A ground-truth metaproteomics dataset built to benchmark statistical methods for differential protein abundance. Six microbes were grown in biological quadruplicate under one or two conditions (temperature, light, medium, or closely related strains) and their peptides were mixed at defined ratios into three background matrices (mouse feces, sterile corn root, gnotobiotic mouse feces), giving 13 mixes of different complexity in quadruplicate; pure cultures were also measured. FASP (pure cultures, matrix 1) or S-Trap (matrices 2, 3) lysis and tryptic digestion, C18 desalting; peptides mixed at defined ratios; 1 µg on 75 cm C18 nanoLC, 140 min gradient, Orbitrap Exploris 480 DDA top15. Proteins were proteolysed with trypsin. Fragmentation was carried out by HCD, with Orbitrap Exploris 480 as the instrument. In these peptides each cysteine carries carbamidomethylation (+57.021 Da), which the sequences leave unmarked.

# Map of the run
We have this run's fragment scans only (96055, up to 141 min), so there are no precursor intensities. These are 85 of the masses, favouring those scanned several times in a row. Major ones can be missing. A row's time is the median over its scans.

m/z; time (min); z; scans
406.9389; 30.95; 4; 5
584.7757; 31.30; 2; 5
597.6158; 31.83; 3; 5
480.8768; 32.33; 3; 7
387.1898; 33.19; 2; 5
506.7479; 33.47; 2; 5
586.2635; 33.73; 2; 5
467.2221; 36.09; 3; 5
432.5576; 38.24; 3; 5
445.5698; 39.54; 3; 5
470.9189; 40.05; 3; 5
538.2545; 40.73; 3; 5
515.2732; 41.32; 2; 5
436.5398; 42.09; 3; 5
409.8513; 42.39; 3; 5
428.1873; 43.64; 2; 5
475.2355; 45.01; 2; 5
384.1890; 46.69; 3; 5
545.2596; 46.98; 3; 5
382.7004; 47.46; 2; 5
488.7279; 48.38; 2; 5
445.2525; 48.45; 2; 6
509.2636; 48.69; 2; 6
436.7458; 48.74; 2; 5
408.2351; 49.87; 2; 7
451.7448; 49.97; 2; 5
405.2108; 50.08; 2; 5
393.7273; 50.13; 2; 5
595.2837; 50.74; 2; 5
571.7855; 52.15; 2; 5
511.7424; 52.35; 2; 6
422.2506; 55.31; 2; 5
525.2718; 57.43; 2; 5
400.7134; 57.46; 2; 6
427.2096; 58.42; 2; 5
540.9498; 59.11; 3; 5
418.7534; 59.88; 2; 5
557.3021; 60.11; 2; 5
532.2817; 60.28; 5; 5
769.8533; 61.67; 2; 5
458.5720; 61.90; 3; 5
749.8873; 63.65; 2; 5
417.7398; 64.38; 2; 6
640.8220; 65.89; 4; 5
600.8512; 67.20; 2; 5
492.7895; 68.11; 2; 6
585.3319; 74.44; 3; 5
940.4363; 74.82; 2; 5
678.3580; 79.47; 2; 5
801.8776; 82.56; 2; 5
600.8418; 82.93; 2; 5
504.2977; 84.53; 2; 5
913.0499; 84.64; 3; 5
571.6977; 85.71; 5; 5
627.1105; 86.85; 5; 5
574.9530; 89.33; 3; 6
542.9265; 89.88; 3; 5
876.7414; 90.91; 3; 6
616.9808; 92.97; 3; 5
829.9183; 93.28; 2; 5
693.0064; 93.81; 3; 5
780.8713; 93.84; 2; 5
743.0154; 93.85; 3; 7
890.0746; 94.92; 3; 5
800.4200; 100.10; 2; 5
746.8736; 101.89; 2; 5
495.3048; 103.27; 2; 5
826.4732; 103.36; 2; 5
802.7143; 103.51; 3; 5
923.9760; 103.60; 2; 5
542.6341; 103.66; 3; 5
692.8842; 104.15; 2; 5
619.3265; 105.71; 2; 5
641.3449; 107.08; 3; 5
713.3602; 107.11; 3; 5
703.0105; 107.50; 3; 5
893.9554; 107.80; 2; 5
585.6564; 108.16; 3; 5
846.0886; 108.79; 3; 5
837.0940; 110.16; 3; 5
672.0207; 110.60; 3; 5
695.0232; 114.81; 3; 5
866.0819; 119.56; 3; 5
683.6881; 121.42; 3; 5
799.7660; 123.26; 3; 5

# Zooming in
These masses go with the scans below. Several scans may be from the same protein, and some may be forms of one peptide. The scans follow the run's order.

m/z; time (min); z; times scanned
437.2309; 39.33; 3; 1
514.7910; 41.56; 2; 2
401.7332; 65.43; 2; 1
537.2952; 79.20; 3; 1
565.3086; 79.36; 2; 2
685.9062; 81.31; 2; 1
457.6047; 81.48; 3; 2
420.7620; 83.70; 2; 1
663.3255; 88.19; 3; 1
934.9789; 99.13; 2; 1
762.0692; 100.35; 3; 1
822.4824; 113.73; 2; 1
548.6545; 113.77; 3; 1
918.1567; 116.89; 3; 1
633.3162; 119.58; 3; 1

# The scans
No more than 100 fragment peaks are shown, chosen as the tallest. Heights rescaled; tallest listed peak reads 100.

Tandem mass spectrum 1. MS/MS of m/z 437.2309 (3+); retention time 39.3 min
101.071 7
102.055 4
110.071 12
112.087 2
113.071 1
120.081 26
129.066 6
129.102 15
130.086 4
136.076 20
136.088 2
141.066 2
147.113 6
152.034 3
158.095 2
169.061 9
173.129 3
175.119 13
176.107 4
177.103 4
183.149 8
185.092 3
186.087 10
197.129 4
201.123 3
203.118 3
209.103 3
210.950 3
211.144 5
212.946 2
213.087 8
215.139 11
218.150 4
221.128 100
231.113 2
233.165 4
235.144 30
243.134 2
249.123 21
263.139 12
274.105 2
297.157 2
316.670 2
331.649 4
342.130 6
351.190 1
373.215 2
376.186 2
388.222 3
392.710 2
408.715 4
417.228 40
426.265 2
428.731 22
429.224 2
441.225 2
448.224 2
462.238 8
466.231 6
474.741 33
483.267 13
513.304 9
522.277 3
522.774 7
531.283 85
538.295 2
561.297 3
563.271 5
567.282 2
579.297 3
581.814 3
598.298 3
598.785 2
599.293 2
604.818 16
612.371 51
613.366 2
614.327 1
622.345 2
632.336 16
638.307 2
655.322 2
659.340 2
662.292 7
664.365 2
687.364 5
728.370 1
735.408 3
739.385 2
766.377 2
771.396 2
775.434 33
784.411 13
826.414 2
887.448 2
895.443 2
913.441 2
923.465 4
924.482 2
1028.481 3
Proposed peptide: TFIDGHRPPNR (99%)
Fragment ions:
ion	m/z
H immonium	110.071
R-17 immonium	112.087
F immonium	120.081
y1-17	158.095
y1	175.119
a2	221.128
b2-18	231.113
b2	249.123
internal GHR	351.190
internal FID	376.186
y7-17^2	408.715
y7^2	417.228
y8-17^2	466.231
y8^2	474.741
y4	483.267
y9-18^2	522.277
y9-17^2	522.774
y9^2	531.283
y10^2	604.818
y5-17	622.345

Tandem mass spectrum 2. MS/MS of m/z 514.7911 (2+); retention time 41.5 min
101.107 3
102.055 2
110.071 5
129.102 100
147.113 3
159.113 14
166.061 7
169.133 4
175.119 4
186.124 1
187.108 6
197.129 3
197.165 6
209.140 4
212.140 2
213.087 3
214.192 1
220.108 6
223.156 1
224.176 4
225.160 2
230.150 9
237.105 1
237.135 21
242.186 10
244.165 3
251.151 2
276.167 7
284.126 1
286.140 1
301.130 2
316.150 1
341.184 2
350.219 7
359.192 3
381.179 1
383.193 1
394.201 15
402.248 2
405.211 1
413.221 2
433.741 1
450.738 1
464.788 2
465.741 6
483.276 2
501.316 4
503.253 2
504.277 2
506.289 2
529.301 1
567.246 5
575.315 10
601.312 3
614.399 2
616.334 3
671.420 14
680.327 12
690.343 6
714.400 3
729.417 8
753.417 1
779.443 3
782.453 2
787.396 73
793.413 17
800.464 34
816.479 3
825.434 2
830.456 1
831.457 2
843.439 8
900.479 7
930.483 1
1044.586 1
Proposed peptide: KLPDAVETR (99%)
Fragment ions:
ion	m/z
a1	101.107
E immonium	102.055
y1	175.119
a2	214.192
b2-18	224.176
b2-17	225.160
b2	242.186
y2	276.167
internal PDA	284.126
internal DAV	286.140
internal PDAV	383.193
y7^2	394.201
y3	405.211
y8^2	450.738
y4	504.277
y5	575.315
y6	690.343
b7	753.417
y7	787.396
y8	900.479

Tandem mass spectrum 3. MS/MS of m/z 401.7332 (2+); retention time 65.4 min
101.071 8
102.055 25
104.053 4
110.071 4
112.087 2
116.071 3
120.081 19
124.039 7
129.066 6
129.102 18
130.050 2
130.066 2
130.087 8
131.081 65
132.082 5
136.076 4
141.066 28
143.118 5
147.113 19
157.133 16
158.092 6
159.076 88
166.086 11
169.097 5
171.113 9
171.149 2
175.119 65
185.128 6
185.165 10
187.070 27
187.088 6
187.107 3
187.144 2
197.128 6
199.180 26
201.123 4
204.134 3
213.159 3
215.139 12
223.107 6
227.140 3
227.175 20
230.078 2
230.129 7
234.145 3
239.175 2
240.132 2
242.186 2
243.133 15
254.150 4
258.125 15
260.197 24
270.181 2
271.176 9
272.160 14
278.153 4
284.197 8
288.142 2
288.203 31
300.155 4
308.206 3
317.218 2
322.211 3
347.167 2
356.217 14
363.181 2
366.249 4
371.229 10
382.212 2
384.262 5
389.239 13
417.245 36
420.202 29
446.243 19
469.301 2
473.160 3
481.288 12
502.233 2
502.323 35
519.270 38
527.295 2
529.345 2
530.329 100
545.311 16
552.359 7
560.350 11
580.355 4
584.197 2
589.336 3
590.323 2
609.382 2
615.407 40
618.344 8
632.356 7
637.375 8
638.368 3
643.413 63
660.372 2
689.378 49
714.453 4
Proposed peptide: IGIVGMGR (98%)
Fragment ions:
ion	m/z
M immonium	104.053
R-17 immonium	112.087
a2	143.118
y1-17	158.092
b2	171.113
y1	175.119
b3	284.197
y3	363.181
y4	420.202
y5	519.270
y6	632.356
y7	689.378

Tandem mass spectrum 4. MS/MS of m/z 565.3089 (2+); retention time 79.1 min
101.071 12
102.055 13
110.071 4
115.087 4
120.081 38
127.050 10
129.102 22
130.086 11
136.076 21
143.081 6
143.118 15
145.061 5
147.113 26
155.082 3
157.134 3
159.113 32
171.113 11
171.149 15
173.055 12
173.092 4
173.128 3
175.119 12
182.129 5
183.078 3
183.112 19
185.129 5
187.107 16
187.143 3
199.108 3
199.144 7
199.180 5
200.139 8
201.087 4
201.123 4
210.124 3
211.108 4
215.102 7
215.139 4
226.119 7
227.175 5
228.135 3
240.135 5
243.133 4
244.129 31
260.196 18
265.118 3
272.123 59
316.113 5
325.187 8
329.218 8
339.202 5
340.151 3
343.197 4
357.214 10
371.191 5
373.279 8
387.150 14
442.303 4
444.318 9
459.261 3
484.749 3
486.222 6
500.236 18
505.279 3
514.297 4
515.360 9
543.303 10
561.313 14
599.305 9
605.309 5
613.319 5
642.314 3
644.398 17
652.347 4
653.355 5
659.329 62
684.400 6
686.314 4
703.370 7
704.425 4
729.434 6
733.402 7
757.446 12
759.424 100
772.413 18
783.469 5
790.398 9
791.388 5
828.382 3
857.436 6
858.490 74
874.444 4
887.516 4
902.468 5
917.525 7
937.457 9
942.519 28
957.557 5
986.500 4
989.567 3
Proposed peptide: GDVVDEAALIK (99%)
Fragment ions:
ion	m/z
E immonium	102.055
y1-18	129.102
y1-17	130.086
a2	145.061
y1	147.113
b2	173.055
a3	244.129
y2	260.196
b3	272.123
internal DEA	316.113
a4	343.197
b4	371.191
y3	373.279
internal DEAA	387.150
y4	444.318
b5	486.222
y5	515.360
y6	644.398
y7	759.424
y8	858.490
y9	957.557

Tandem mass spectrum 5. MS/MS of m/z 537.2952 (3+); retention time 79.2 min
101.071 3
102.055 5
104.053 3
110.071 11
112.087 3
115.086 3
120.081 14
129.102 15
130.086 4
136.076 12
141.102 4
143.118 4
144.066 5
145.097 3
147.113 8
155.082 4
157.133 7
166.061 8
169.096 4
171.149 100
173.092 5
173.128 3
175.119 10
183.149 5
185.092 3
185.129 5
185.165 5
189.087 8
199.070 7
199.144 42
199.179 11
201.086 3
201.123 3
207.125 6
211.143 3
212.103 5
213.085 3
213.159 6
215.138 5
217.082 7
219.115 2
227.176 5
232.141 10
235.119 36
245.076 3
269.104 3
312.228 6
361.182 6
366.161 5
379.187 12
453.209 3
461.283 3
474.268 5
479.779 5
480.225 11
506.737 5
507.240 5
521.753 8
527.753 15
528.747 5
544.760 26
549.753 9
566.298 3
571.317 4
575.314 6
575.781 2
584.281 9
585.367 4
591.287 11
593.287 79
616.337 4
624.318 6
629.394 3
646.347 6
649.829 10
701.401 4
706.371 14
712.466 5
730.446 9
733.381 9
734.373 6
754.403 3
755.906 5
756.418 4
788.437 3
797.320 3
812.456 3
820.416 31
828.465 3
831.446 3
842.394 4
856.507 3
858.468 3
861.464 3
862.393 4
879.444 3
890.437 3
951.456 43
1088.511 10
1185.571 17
Proposed peptide: VVLLPHMSSATIEGR (99%)
Fragment ions:
ion	m/z
E immonium	102.055
M immonium	104.053
H immonium	110.071
R-17 immonium	112.087
internal AT-28	145.097
internal AT-18	155.082
a2	171.149
internal AT	173.092
y1	175.119
internal LP-28	183.149
internal VL-28	185.165
b2	199.144
internal LL-28	199.179
internal PH-28	207.125
internal LP	211.143
internal VL	213.159
internal TI	215.138
internal LL	227.176
y2	232.141
internal PH	235.119
internal HM	269.104
b3	312.228
y3	361.182
internal PHM	366.161
y4	474.268
y10^2	544.760
y5	575.314
y11-18^2	584.281
y11^2	593.287
y6	646.347
y12^2	649.829
y13^2	706.371
y7	733.381
y14^2	755.906
y8	820.416
y9	951.456
y10	1088.511
y11	1185.571

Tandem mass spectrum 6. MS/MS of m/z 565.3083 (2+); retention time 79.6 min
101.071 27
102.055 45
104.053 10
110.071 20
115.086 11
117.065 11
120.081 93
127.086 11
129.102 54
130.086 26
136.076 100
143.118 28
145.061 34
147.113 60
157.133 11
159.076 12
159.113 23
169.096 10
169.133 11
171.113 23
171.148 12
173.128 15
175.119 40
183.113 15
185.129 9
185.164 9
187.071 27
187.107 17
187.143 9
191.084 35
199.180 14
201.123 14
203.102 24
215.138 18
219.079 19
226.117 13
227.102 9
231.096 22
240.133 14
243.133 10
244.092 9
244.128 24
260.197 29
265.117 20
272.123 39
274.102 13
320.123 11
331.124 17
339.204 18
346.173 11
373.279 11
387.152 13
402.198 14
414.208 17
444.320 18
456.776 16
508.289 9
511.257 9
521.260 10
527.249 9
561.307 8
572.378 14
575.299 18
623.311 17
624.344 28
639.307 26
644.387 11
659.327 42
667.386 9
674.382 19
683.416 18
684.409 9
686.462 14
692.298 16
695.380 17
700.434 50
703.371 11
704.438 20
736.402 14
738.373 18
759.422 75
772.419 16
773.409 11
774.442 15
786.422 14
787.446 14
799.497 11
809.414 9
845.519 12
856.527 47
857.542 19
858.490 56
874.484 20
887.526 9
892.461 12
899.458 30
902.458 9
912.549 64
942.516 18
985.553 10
Same precursor as scan 4 and at about the same time. Shared peaks include that scan's b3, y1, y2, y3, y4, y7 and y8.
Proposed peptide: GDVVDEAALIK (99%)
Fragment ions:
ion	m/z
E immonium	102.055
y1-18	129.102
y1-17	130.086
a2	145.061
y1	147.113
a3	244.128
y2	260.197
b3	272.123
y3	373.279
y4	444.320
y7	759.422
y8	858.490

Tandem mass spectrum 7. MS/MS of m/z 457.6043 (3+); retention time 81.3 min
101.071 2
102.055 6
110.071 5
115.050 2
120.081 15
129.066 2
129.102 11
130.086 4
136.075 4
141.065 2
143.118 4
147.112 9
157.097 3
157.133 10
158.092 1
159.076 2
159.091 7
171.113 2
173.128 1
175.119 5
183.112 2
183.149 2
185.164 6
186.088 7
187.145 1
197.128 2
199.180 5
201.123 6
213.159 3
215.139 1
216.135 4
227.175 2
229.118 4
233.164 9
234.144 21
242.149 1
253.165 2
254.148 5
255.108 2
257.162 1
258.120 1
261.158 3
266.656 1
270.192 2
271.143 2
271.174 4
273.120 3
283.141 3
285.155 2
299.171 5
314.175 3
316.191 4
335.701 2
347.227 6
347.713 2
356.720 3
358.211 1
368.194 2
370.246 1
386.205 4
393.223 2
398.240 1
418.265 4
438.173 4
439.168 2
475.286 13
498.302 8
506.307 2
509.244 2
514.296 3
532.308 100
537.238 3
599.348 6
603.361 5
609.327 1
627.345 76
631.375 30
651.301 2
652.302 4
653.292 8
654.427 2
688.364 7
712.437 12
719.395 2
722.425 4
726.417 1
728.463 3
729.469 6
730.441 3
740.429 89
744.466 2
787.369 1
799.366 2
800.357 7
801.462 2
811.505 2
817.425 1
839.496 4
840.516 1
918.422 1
Proposed peptide: IRVEELVGGALSK (99%)
Fragment ions:
ion	m/z
internal GA-28	101.071
E immonium	102.055
internal GG	115.050
internal GA	129.066
y1-18	129.102
y1-17	130.086
y1	147.112
internal VG	157.097
internal LV-28	185.164
internal GGA	186.088
y4-17^2	201.123
internal LV	213.159
y2-18	216.135
internal VE	229.118
y2	234.144
internal GAL	242.149
b2-17	253.165
y6^2	266.656
b2	270.192
internal VGGA	285.155
internal GGAL	299.171
b5^2	314.175
y7^2	316.191
y3	347.227
y4	418.265
y5	475.286
b4	498.302
y6-18	514.296
y6	532.308
a5	599.348
b5	627.345
y7	631.375
a6	712.437
b6	740.429
y8	744.466
a7	811.505
b7	839.496
Probable co-eluting peptide: HDGQVLDPLFAR (3+), giving y1 175.119, y3 393.223, b4 438.173, y4 506.307, b5 537.238, y5 603.361

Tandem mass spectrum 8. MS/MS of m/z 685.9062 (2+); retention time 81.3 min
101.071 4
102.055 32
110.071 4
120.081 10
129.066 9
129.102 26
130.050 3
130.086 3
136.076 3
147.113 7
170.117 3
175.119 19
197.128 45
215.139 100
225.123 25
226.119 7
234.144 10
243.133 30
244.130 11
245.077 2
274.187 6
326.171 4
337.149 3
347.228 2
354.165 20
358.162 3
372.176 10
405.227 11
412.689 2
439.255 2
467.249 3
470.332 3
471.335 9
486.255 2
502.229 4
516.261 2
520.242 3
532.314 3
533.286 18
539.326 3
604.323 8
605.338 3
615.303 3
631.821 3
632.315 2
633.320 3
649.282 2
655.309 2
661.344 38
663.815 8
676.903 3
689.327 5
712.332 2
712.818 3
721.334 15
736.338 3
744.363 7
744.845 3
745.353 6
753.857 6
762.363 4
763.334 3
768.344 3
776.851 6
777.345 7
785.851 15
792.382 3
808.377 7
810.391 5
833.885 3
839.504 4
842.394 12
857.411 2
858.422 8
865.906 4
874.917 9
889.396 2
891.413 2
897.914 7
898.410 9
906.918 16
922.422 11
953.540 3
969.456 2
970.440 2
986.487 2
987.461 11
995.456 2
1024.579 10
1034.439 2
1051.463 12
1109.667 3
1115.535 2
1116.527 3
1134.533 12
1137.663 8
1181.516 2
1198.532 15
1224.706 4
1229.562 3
Same neutral mass as scan 7, at another charge and at about the same time. Recurring here: scan 7's b7, y1, y2, y3 and y6.
Proposed peptide: IRVEELVGGALSK (90%)
Fragment ions:
ion	m/z
E immonium	102.055
y1-18	129.102
y1-17	130.086
y1	147.113
y2	234.144
y3	347.228
y6	532.314
prec-18^2	676.903
b7	839.504
b9	953.540
b10	1024.579
a11	1109.667
b11	1137.663
b12	1224.706
Probable co-eluting peptide: EIELEDKFENM(ox)GAQMVR (3+), giving y1 175.119, b2 243.133, y2 274.187, b3 372.176, y3 405.227, y4 533.286, y5 604.323, y6 661.344, y7 808.377, y8 922.422, y9 1051.463, y10 1198.532

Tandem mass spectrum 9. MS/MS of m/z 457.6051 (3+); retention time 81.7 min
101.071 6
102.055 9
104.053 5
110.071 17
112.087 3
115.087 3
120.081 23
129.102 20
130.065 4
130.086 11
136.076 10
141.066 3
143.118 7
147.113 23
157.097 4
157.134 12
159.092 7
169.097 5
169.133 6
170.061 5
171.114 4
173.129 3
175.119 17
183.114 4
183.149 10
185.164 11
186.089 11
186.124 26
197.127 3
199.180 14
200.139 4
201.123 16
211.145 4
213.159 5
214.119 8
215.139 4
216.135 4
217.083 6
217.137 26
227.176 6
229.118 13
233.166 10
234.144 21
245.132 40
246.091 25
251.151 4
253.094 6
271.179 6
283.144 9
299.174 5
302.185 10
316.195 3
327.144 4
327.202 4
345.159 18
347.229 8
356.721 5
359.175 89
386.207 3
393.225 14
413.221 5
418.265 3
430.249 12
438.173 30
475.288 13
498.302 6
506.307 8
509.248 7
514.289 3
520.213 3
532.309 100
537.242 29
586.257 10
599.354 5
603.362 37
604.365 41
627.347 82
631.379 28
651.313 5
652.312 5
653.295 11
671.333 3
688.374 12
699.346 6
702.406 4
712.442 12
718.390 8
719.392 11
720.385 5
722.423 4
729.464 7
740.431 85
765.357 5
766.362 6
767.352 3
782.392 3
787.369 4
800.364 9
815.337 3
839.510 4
Same precursor as scan 7 and at about the same time. Recurring here: that scan's y1, y2, y3, y4, y5, y6, y7 and y7^2.
Proposed peptide: IRVEELVGGALSK (99%)
Fragment ions:
ion	m/z
E immonium	102.055
R-17 immonium	112.087
y1-18	129.102
y1-17	130.086
y1	147.113
internal GGA	186.089
y4-17^2	201.123
internal VGG	214.119
y2-18	216.135
y2	234.144
internal GGAL	299.174
y7^2	316.195
internal LVGG	327.202
y3	347.229
y4	418.265
y5	475.288
b4	498.302
y6	532.309
a5	599.354
b5	627.347
y7	631.379
b6-18	722.423
b6	740.431
Probable co-eluting peptide: HDGQVLDPLFAR (3+), giving y1 175.119, b2 253.094, y3 393.225, b4 438.173, y4 506.307, b5 537.242, y5 603.362, y6 718.390, b7 765.357

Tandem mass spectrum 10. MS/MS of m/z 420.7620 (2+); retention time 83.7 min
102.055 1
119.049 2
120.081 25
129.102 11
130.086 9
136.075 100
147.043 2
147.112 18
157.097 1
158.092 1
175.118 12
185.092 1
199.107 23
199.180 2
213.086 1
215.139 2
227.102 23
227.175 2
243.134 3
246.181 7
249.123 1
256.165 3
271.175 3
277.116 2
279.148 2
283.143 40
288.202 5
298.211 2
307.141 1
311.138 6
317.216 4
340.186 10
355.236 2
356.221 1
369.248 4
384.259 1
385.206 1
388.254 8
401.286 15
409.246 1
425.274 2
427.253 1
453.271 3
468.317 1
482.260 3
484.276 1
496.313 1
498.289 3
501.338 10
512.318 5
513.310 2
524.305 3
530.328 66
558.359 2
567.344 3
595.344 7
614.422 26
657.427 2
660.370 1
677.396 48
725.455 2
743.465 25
Proposed peptide: PELIAAVK (99%)
Fragment ions:
ion	m/z
E immonium	102.055
y1-18	129.102
y1-17	130.086
y1	147.112
a2	199.107
b2	227.102
y2	246.181
internal IAA	256.165
internal LIA	298.211
y3	317.216
b3	340.186
internal IAAV	355.236
internal LIAA	369.248
y4	388.254
a4	425.274
internal ELIA	427.253
b4	453.271
a5	496.313
y5	501.338
b5	524.305
b6	595.344
y6	614.422
y7-18	725.455
y7	743.465

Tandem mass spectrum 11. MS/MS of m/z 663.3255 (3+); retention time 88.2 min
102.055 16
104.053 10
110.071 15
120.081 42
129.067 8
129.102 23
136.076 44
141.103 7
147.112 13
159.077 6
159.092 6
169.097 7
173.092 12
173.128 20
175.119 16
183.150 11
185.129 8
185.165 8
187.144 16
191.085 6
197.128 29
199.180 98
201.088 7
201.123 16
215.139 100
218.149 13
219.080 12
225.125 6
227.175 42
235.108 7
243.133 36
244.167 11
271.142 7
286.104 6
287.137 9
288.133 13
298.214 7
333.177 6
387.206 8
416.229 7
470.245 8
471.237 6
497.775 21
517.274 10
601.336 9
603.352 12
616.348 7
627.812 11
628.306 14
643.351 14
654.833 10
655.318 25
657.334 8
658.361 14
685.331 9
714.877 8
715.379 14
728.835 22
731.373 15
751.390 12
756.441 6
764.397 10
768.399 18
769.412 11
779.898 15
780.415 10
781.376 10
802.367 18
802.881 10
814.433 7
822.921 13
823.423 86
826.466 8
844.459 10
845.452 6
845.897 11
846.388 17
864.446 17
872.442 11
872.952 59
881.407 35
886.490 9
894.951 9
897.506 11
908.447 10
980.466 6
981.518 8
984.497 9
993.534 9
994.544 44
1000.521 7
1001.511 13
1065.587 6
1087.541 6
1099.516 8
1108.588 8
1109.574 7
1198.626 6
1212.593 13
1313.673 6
Proposed peptide: LIASFSN(deam)GTDHIDVEAAAR (85%); or something else (15%)
Fragment ions:
ion	m/z
E immonium	102.055
H immonium	110.071
F immonium	120.081
y1	175.119
a2	199.180
b2	227.175
b3	298.214
y5	517.274
b6-18	601.336
y6	616.348
y12^2	627.812
prec-18^3	657.334
y13^2	685.331
y14^2	728.835
y7	731.373
y15^2	802.367
y8	844.459
y16^2	845.897
y17^2	881.407
y9	981.518

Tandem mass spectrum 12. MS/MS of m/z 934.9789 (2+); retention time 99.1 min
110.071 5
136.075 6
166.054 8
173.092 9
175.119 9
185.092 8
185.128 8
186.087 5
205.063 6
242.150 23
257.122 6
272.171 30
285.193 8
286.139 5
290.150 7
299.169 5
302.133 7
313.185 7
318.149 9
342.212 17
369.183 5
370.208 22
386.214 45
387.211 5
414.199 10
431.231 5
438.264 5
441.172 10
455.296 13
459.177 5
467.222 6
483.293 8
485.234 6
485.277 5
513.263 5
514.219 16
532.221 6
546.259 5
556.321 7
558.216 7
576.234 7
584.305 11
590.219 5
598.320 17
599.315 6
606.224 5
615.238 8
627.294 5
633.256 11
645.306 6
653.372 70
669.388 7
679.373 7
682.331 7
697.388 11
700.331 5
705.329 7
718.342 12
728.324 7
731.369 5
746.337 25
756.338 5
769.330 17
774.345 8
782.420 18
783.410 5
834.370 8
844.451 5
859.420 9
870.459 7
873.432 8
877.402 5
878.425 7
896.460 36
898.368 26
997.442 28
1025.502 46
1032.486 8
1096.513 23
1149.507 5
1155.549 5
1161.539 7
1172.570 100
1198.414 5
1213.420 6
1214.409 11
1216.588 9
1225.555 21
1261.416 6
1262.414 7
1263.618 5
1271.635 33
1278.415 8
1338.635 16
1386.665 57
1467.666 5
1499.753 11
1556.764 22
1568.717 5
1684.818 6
Proposed peptide: IAGAGLDVFENEPAVNPR (99%)
Fragment ions:
ion	m/z
y1	175.119
b2	185.128
internal GAG	186.087
b3	242.150
internal AGAG	257.122
y2	272.171
a4	285.193
internal GLD	286.139
internal GAGL	299.169
b4	313.185
a5	342.212
y3-17	369.183
b5	370.208
y3	386.214
a6	455.296
b6	483.293
y4	485.277
y5	556.321
b7	598.320
y6	653.372
a8	669.388
b8-18	679.373
b8	697.388
y7	782.420
b9	844.451
y17^2	878.425
y8	896.460
y9	1025.502
y10-17	1155.549
y10	1172.570
b12	1216.588
y11	1271.635
y12	1386.665
y13	1499.753
y14	1556.764
y16	1684.818
Probable co-eluting peptide: TAETELEVVEGM(ox)QFDR (2+), giving b2 173.092, b3 302.133, b5 532.221, b6 645.306, y6 769.330, y7 898.368, y8 997.442, y9 1096.513, y10 1225.555, y11 1338.635, y13 1568.717

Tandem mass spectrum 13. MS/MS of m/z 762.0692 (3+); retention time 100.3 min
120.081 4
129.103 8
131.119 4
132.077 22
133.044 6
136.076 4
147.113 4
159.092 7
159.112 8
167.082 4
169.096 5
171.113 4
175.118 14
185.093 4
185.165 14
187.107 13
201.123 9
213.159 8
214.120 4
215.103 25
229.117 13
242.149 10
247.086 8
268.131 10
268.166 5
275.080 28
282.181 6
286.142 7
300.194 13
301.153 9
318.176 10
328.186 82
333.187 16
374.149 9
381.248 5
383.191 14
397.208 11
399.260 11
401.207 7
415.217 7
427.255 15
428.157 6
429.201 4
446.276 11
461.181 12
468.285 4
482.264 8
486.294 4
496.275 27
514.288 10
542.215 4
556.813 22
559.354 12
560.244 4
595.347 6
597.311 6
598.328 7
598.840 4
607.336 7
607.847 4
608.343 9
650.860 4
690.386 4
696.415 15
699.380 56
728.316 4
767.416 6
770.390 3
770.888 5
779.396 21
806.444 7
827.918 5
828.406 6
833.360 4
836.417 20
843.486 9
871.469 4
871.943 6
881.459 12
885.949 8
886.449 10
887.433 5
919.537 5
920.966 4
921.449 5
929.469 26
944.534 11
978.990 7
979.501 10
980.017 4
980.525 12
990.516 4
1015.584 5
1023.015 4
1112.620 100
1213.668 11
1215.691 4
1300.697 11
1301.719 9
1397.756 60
Proposed peptide: VDIVSVNCPSTPATFHLISAR (90%)
Fragment ions:
ion	m/z
F immonium	120.081
C(cam) immonium	133.044
internal PS-18	167.082
internal PA	169.096
y1	175.118
internal PS	185.093
internal IV-28	185.165
a2	187.107
internal IS	201.123
internal IV	213.159
internal VN	214.120
b2	215.103
internal DI	229.117
internal NC-28	247.086
internal PST-18	268.131
internal NC	275.080
internal PST	286.142
a3	300.194
internal SVN	301.153
b3	328.186
y3	333.187
internal VNC	374.149
internal PSTP	383.191
a4	399.260
internal DIVS	415.217
b4	427.255
y4	446.276
internal SVNC	461.181
a5	486.294
b5-18	496.275
b5	514.288
y10^2	556.813
y5	559.354
b6-18	595.347
y11-18^2	598.328
y11^2	607.336
y12^2	650.860
y6	696.415
y13^2	699.380
y14-18^2	770.390
y14-17^2	770.888
y14^2	779.396
y15^2	836.417
y7	843.486
y16^2	885.949
y16^2 iso1	886.449
b8	887.433
y17-17^2	920.966
y17^2	929.469
y8	944.534
y18^2	978.990
y10	1112.620
y11	1213.668
y12	1300.697
y13	1397.756

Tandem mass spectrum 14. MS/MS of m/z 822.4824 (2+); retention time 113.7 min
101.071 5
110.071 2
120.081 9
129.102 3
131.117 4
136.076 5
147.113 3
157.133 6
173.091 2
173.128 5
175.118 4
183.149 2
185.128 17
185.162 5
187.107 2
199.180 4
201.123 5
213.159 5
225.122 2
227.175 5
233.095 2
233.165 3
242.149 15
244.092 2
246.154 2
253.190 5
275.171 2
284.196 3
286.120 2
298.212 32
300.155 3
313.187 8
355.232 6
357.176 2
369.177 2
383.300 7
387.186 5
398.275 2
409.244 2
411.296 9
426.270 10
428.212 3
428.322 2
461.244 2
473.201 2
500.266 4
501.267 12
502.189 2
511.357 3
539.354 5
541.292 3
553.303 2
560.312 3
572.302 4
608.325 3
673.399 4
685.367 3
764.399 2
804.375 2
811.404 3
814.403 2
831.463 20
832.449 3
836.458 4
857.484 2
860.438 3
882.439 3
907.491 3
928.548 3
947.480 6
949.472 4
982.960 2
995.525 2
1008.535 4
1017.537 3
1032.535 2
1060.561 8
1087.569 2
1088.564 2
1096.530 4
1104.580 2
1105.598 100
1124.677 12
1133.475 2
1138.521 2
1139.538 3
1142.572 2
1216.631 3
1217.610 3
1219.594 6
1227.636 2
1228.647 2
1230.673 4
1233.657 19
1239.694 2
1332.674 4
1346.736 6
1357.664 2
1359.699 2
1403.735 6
Proposed peptide: LALLQPTAYLVNTAR (99%)
Fragment ions:
ion	m/z
Q immonium	101.071
Y immonium	136.076
a2	157.133
internal TA	173.091
y1	175.118
b2	185.128
internal LV-28	185.162
internal LL-28	199.180
internal LV	213.159
internal LL	227.175
y2	246.154
b3	298.212
internal LLQ	355.232
a4	383.300
b4	411.296
y4	461.244
a5	511.357
b5	539.354
y10^2	553.303
y5	560.312
y11-18^2	608.325
y6	673.399
y7	836.458
y8	907.491
y9	1008.535
y10-17	1088.564
y10	1105.598
y11-17	1216.631
y11	1233.657
y12	1346.736
Probable co-eluting peptide: LQAIDSWPPYDIVK (2+), giving y1 147.113, b2 242.149, b3 313.187, b4 426.270, b7 814.403, y7 831.463, y8 1017.537, y10 1219.594, y11 1332.674

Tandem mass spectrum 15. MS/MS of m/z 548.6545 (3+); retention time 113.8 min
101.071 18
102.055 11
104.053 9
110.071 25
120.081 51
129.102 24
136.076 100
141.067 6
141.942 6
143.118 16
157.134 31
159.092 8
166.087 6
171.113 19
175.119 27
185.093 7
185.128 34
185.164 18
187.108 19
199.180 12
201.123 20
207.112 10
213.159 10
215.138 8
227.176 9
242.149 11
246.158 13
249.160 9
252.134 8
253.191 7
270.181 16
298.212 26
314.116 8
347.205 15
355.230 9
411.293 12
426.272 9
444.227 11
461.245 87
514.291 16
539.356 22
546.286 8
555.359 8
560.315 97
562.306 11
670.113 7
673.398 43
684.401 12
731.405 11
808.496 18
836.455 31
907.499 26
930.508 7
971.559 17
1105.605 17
The same neutral mass as scan 14, at another charge and at about the same time. Shared peaks include scan 14's y1, y2, y4, y5, y6, y7, y8 and y10.
Proposed peptide: LALLQPTAYLVNTAR (99%)
Fragment ions:
ion	m/z
Q immonium	101.071
Y immonium	136.076
a2	157.134
y1	175.119
b2	185.128
internal LV-28	185.164
internal LL-28	199.180
internal LV	213.159
internal LL	227.176
internal LQ	242.149
y2	246.158
b3	298.212
y3	347.205
b4	411.293
internal ALLQ	426.272
y4-17	444.227
y4	461.245
b5	539.356
y5	560.315
y6	673.398
b8	808.496
y7	836.455
y8	907.499
b9	971.559
y10	1105.605

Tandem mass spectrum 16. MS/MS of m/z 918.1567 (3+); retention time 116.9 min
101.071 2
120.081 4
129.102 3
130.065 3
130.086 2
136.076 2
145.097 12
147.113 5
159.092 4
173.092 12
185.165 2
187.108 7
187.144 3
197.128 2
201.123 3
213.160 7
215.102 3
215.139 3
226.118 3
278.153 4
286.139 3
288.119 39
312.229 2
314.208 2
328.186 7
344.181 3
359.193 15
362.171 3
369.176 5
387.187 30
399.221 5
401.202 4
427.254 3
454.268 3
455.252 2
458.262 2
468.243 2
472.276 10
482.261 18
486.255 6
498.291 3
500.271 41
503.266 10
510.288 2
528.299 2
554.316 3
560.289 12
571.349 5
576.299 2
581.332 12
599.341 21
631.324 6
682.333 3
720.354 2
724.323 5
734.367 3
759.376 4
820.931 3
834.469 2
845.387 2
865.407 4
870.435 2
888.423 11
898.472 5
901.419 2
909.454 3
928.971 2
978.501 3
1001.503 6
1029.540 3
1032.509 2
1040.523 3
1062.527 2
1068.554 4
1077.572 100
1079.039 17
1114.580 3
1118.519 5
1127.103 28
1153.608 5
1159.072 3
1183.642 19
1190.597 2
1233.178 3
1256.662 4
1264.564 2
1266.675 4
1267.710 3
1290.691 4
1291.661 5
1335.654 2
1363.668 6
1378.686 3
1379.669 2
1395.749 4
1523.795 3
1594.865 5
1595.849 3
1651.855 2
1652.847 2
Proposed peptide: TADVLVPTVTDRIDAALIEQAGPQMK (99%)
Fragment ions:
ion	m/z
Q immonium	101.071
y1-18	129.102
y1-17	130.086
a2	145.097
y1	147.113
b2	173.092
internal VL-28	185.165
internal DV-28	187.108
internal VP	197.128
internal TV	201.123
internal VL	213.160
internal DV	215.102
internal PQ	226.118
y2	278.153
internal ADV	286.139
b3	288.119
internal VLV	312.229
internal DVL	328.186
a4	359.193
b4-18	369.176
b4	387.187
internal ADVL	399.221
internal DVLV	427.254
a5	472.276
b5-18	482.261
b5	500.271
y4	503.266
y5	560.289
a6	571.349
b6-18	581.332
b6	599.341
y6	631.324
y14-17^2	734.367
y7	759.376
y15^2	820.931
y8	888.423
y17^2	928.971
y18^2	978.501
y9	1001.503
y20-18^2	1068.554
y20^2	1077.572
y10	1114.580
y21^2	1127.103
y22^2	1183.642
y23^2	1233.178
y12	1256.662
y24^2	1290.691

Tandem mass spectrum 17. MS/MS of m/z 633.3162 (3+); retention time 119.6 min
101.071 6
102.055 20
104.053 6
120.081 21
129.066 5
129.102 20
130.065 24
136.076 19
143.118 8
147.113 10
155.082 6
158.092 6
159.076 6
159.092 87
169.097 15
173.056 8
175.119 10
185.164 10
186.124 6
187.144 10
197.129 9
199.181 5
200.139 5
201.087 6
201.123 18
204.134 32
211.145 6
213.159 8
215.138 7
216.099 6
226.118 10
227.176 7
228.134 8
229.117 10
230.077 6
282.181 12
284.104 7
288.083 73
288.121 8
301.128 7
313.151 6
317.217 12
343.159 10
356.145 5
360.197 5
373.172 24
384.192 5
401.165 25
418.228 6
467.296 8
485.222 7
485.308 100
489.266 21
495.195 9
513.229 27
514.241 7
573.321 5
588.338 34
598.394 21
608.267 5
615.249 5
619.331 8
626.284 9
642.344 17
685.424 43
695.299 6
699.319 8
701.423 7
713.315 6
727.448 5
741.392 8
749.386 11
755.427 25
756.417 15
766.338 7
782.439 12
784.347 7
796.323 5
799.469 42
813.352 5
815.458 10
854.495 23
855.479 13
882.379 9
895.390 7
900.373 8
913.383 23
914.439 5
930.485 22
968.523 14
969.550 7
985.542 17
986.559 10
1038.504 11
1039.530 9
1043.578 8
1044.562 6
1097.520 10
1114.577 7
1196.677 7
Proposed peptide: N(deam)GDLPGASAEWNSLPALGK (65%); or N(deam)GDLPGASAEWNSLPAIGK (30%)
Leucine and isoleucine cannot be told apart here.
Fragment ions for the leading candidate:
ion	m/z
internal GA-28	101.071
E immonium	102.055
internal GA	129.066
y1-18	129.102
y1	147.113
internal PG	155.082
internal AS	159.076
W immonium	159.092
internal PA	169.097
b2	173.056
y2-18	186.124
internal AE	201.087
internal SL	201.123
y2	204.134
internal LP	211.145
internal GAS	216.099
internal PGA	226.118
internal DL	229.117
internal LPA	282.181
b3	288.083
internal SAE	288.121
internal WN	301.128
internal PGAS	313.151
y3	317.217
a4	373.172
b4	401.165
y5	485.308
internal PGASAE	513.229
y6	598.394
b7-18	608.267
b7	626.284
y7	685.424
b8-18	695.299
b8	713.315
y15^2	749.386
b9-18	766.338
y8-17	782.439
b9	784.347
y8	799.469
b10-18	895.390
b10	913.383
y9-17	968.523
y9	985.542
y10	1114.577

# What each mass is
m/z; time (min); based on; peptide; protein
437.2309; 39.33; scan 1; TFIDGHRPPNR; gyaR1
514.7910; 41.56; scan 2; KLPDAVETR; gyaR1
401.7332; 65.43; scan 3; IGIVGMGR; gyaR1 (or a close relative)
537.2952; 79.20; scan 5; VVLLPHMSSATIEGR; gyaR1
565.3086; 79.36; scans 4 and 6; GDVVDEAALIK; gyaR1
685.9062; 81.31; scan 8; IRVEELVGGALSK; Transmembrane protein (Q1MAQ5)
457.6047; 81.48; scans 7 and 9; IRVEELVGGALSK; Transmembrane protein (Q1MAQ5)
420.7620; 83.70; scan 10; PELIAAVK; gyaR1
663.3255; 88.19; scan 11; LIASFSN(deam)GTDHIDVEAAAR; gyaR1
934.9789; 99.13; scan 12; IAGAGLDVFENEPAVNPR; gyaR1
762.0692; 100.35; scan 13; VDIVSVNCPSTPATFHLISAR; gyaR1
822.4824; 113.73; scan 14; LALLQPTAYLVNTAR; gyaR1
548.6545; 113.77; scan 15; LALLQPTAYLVNTAR; gyaR1
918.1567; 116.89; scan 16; TADVLVPTVTDRIDAALIEQAGPQMK; gyaR1
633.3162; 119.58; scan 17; N(deam)GDLPGASAEWNSLPALGK (I or L uncertain); Transmembrane protein (Q1MAQ5)

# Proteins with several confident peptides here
- Scans 1, 2, 3, 4, 5, 6, 10, 11, 12, 13, 14, 15 and 16: 11 peptides of Glyoxylate reductase (gyaR1, Q1MN18, Rhizobium johnstonii). These scans cover residues 14-22, 41-93, 156-163, 210-230, 232-257, 264-281, 291-305 and 318-328 of its 333 residues. 1 of the peptides could also come from a close relative.
- Scans 7, 8, 9 and 17: 2 peptides of Transmembrane protein (RL4497, Q1MAQ5, Rhizobium johnstonii). These scans cover residues 370-388 and 402-414 of its 423 residues.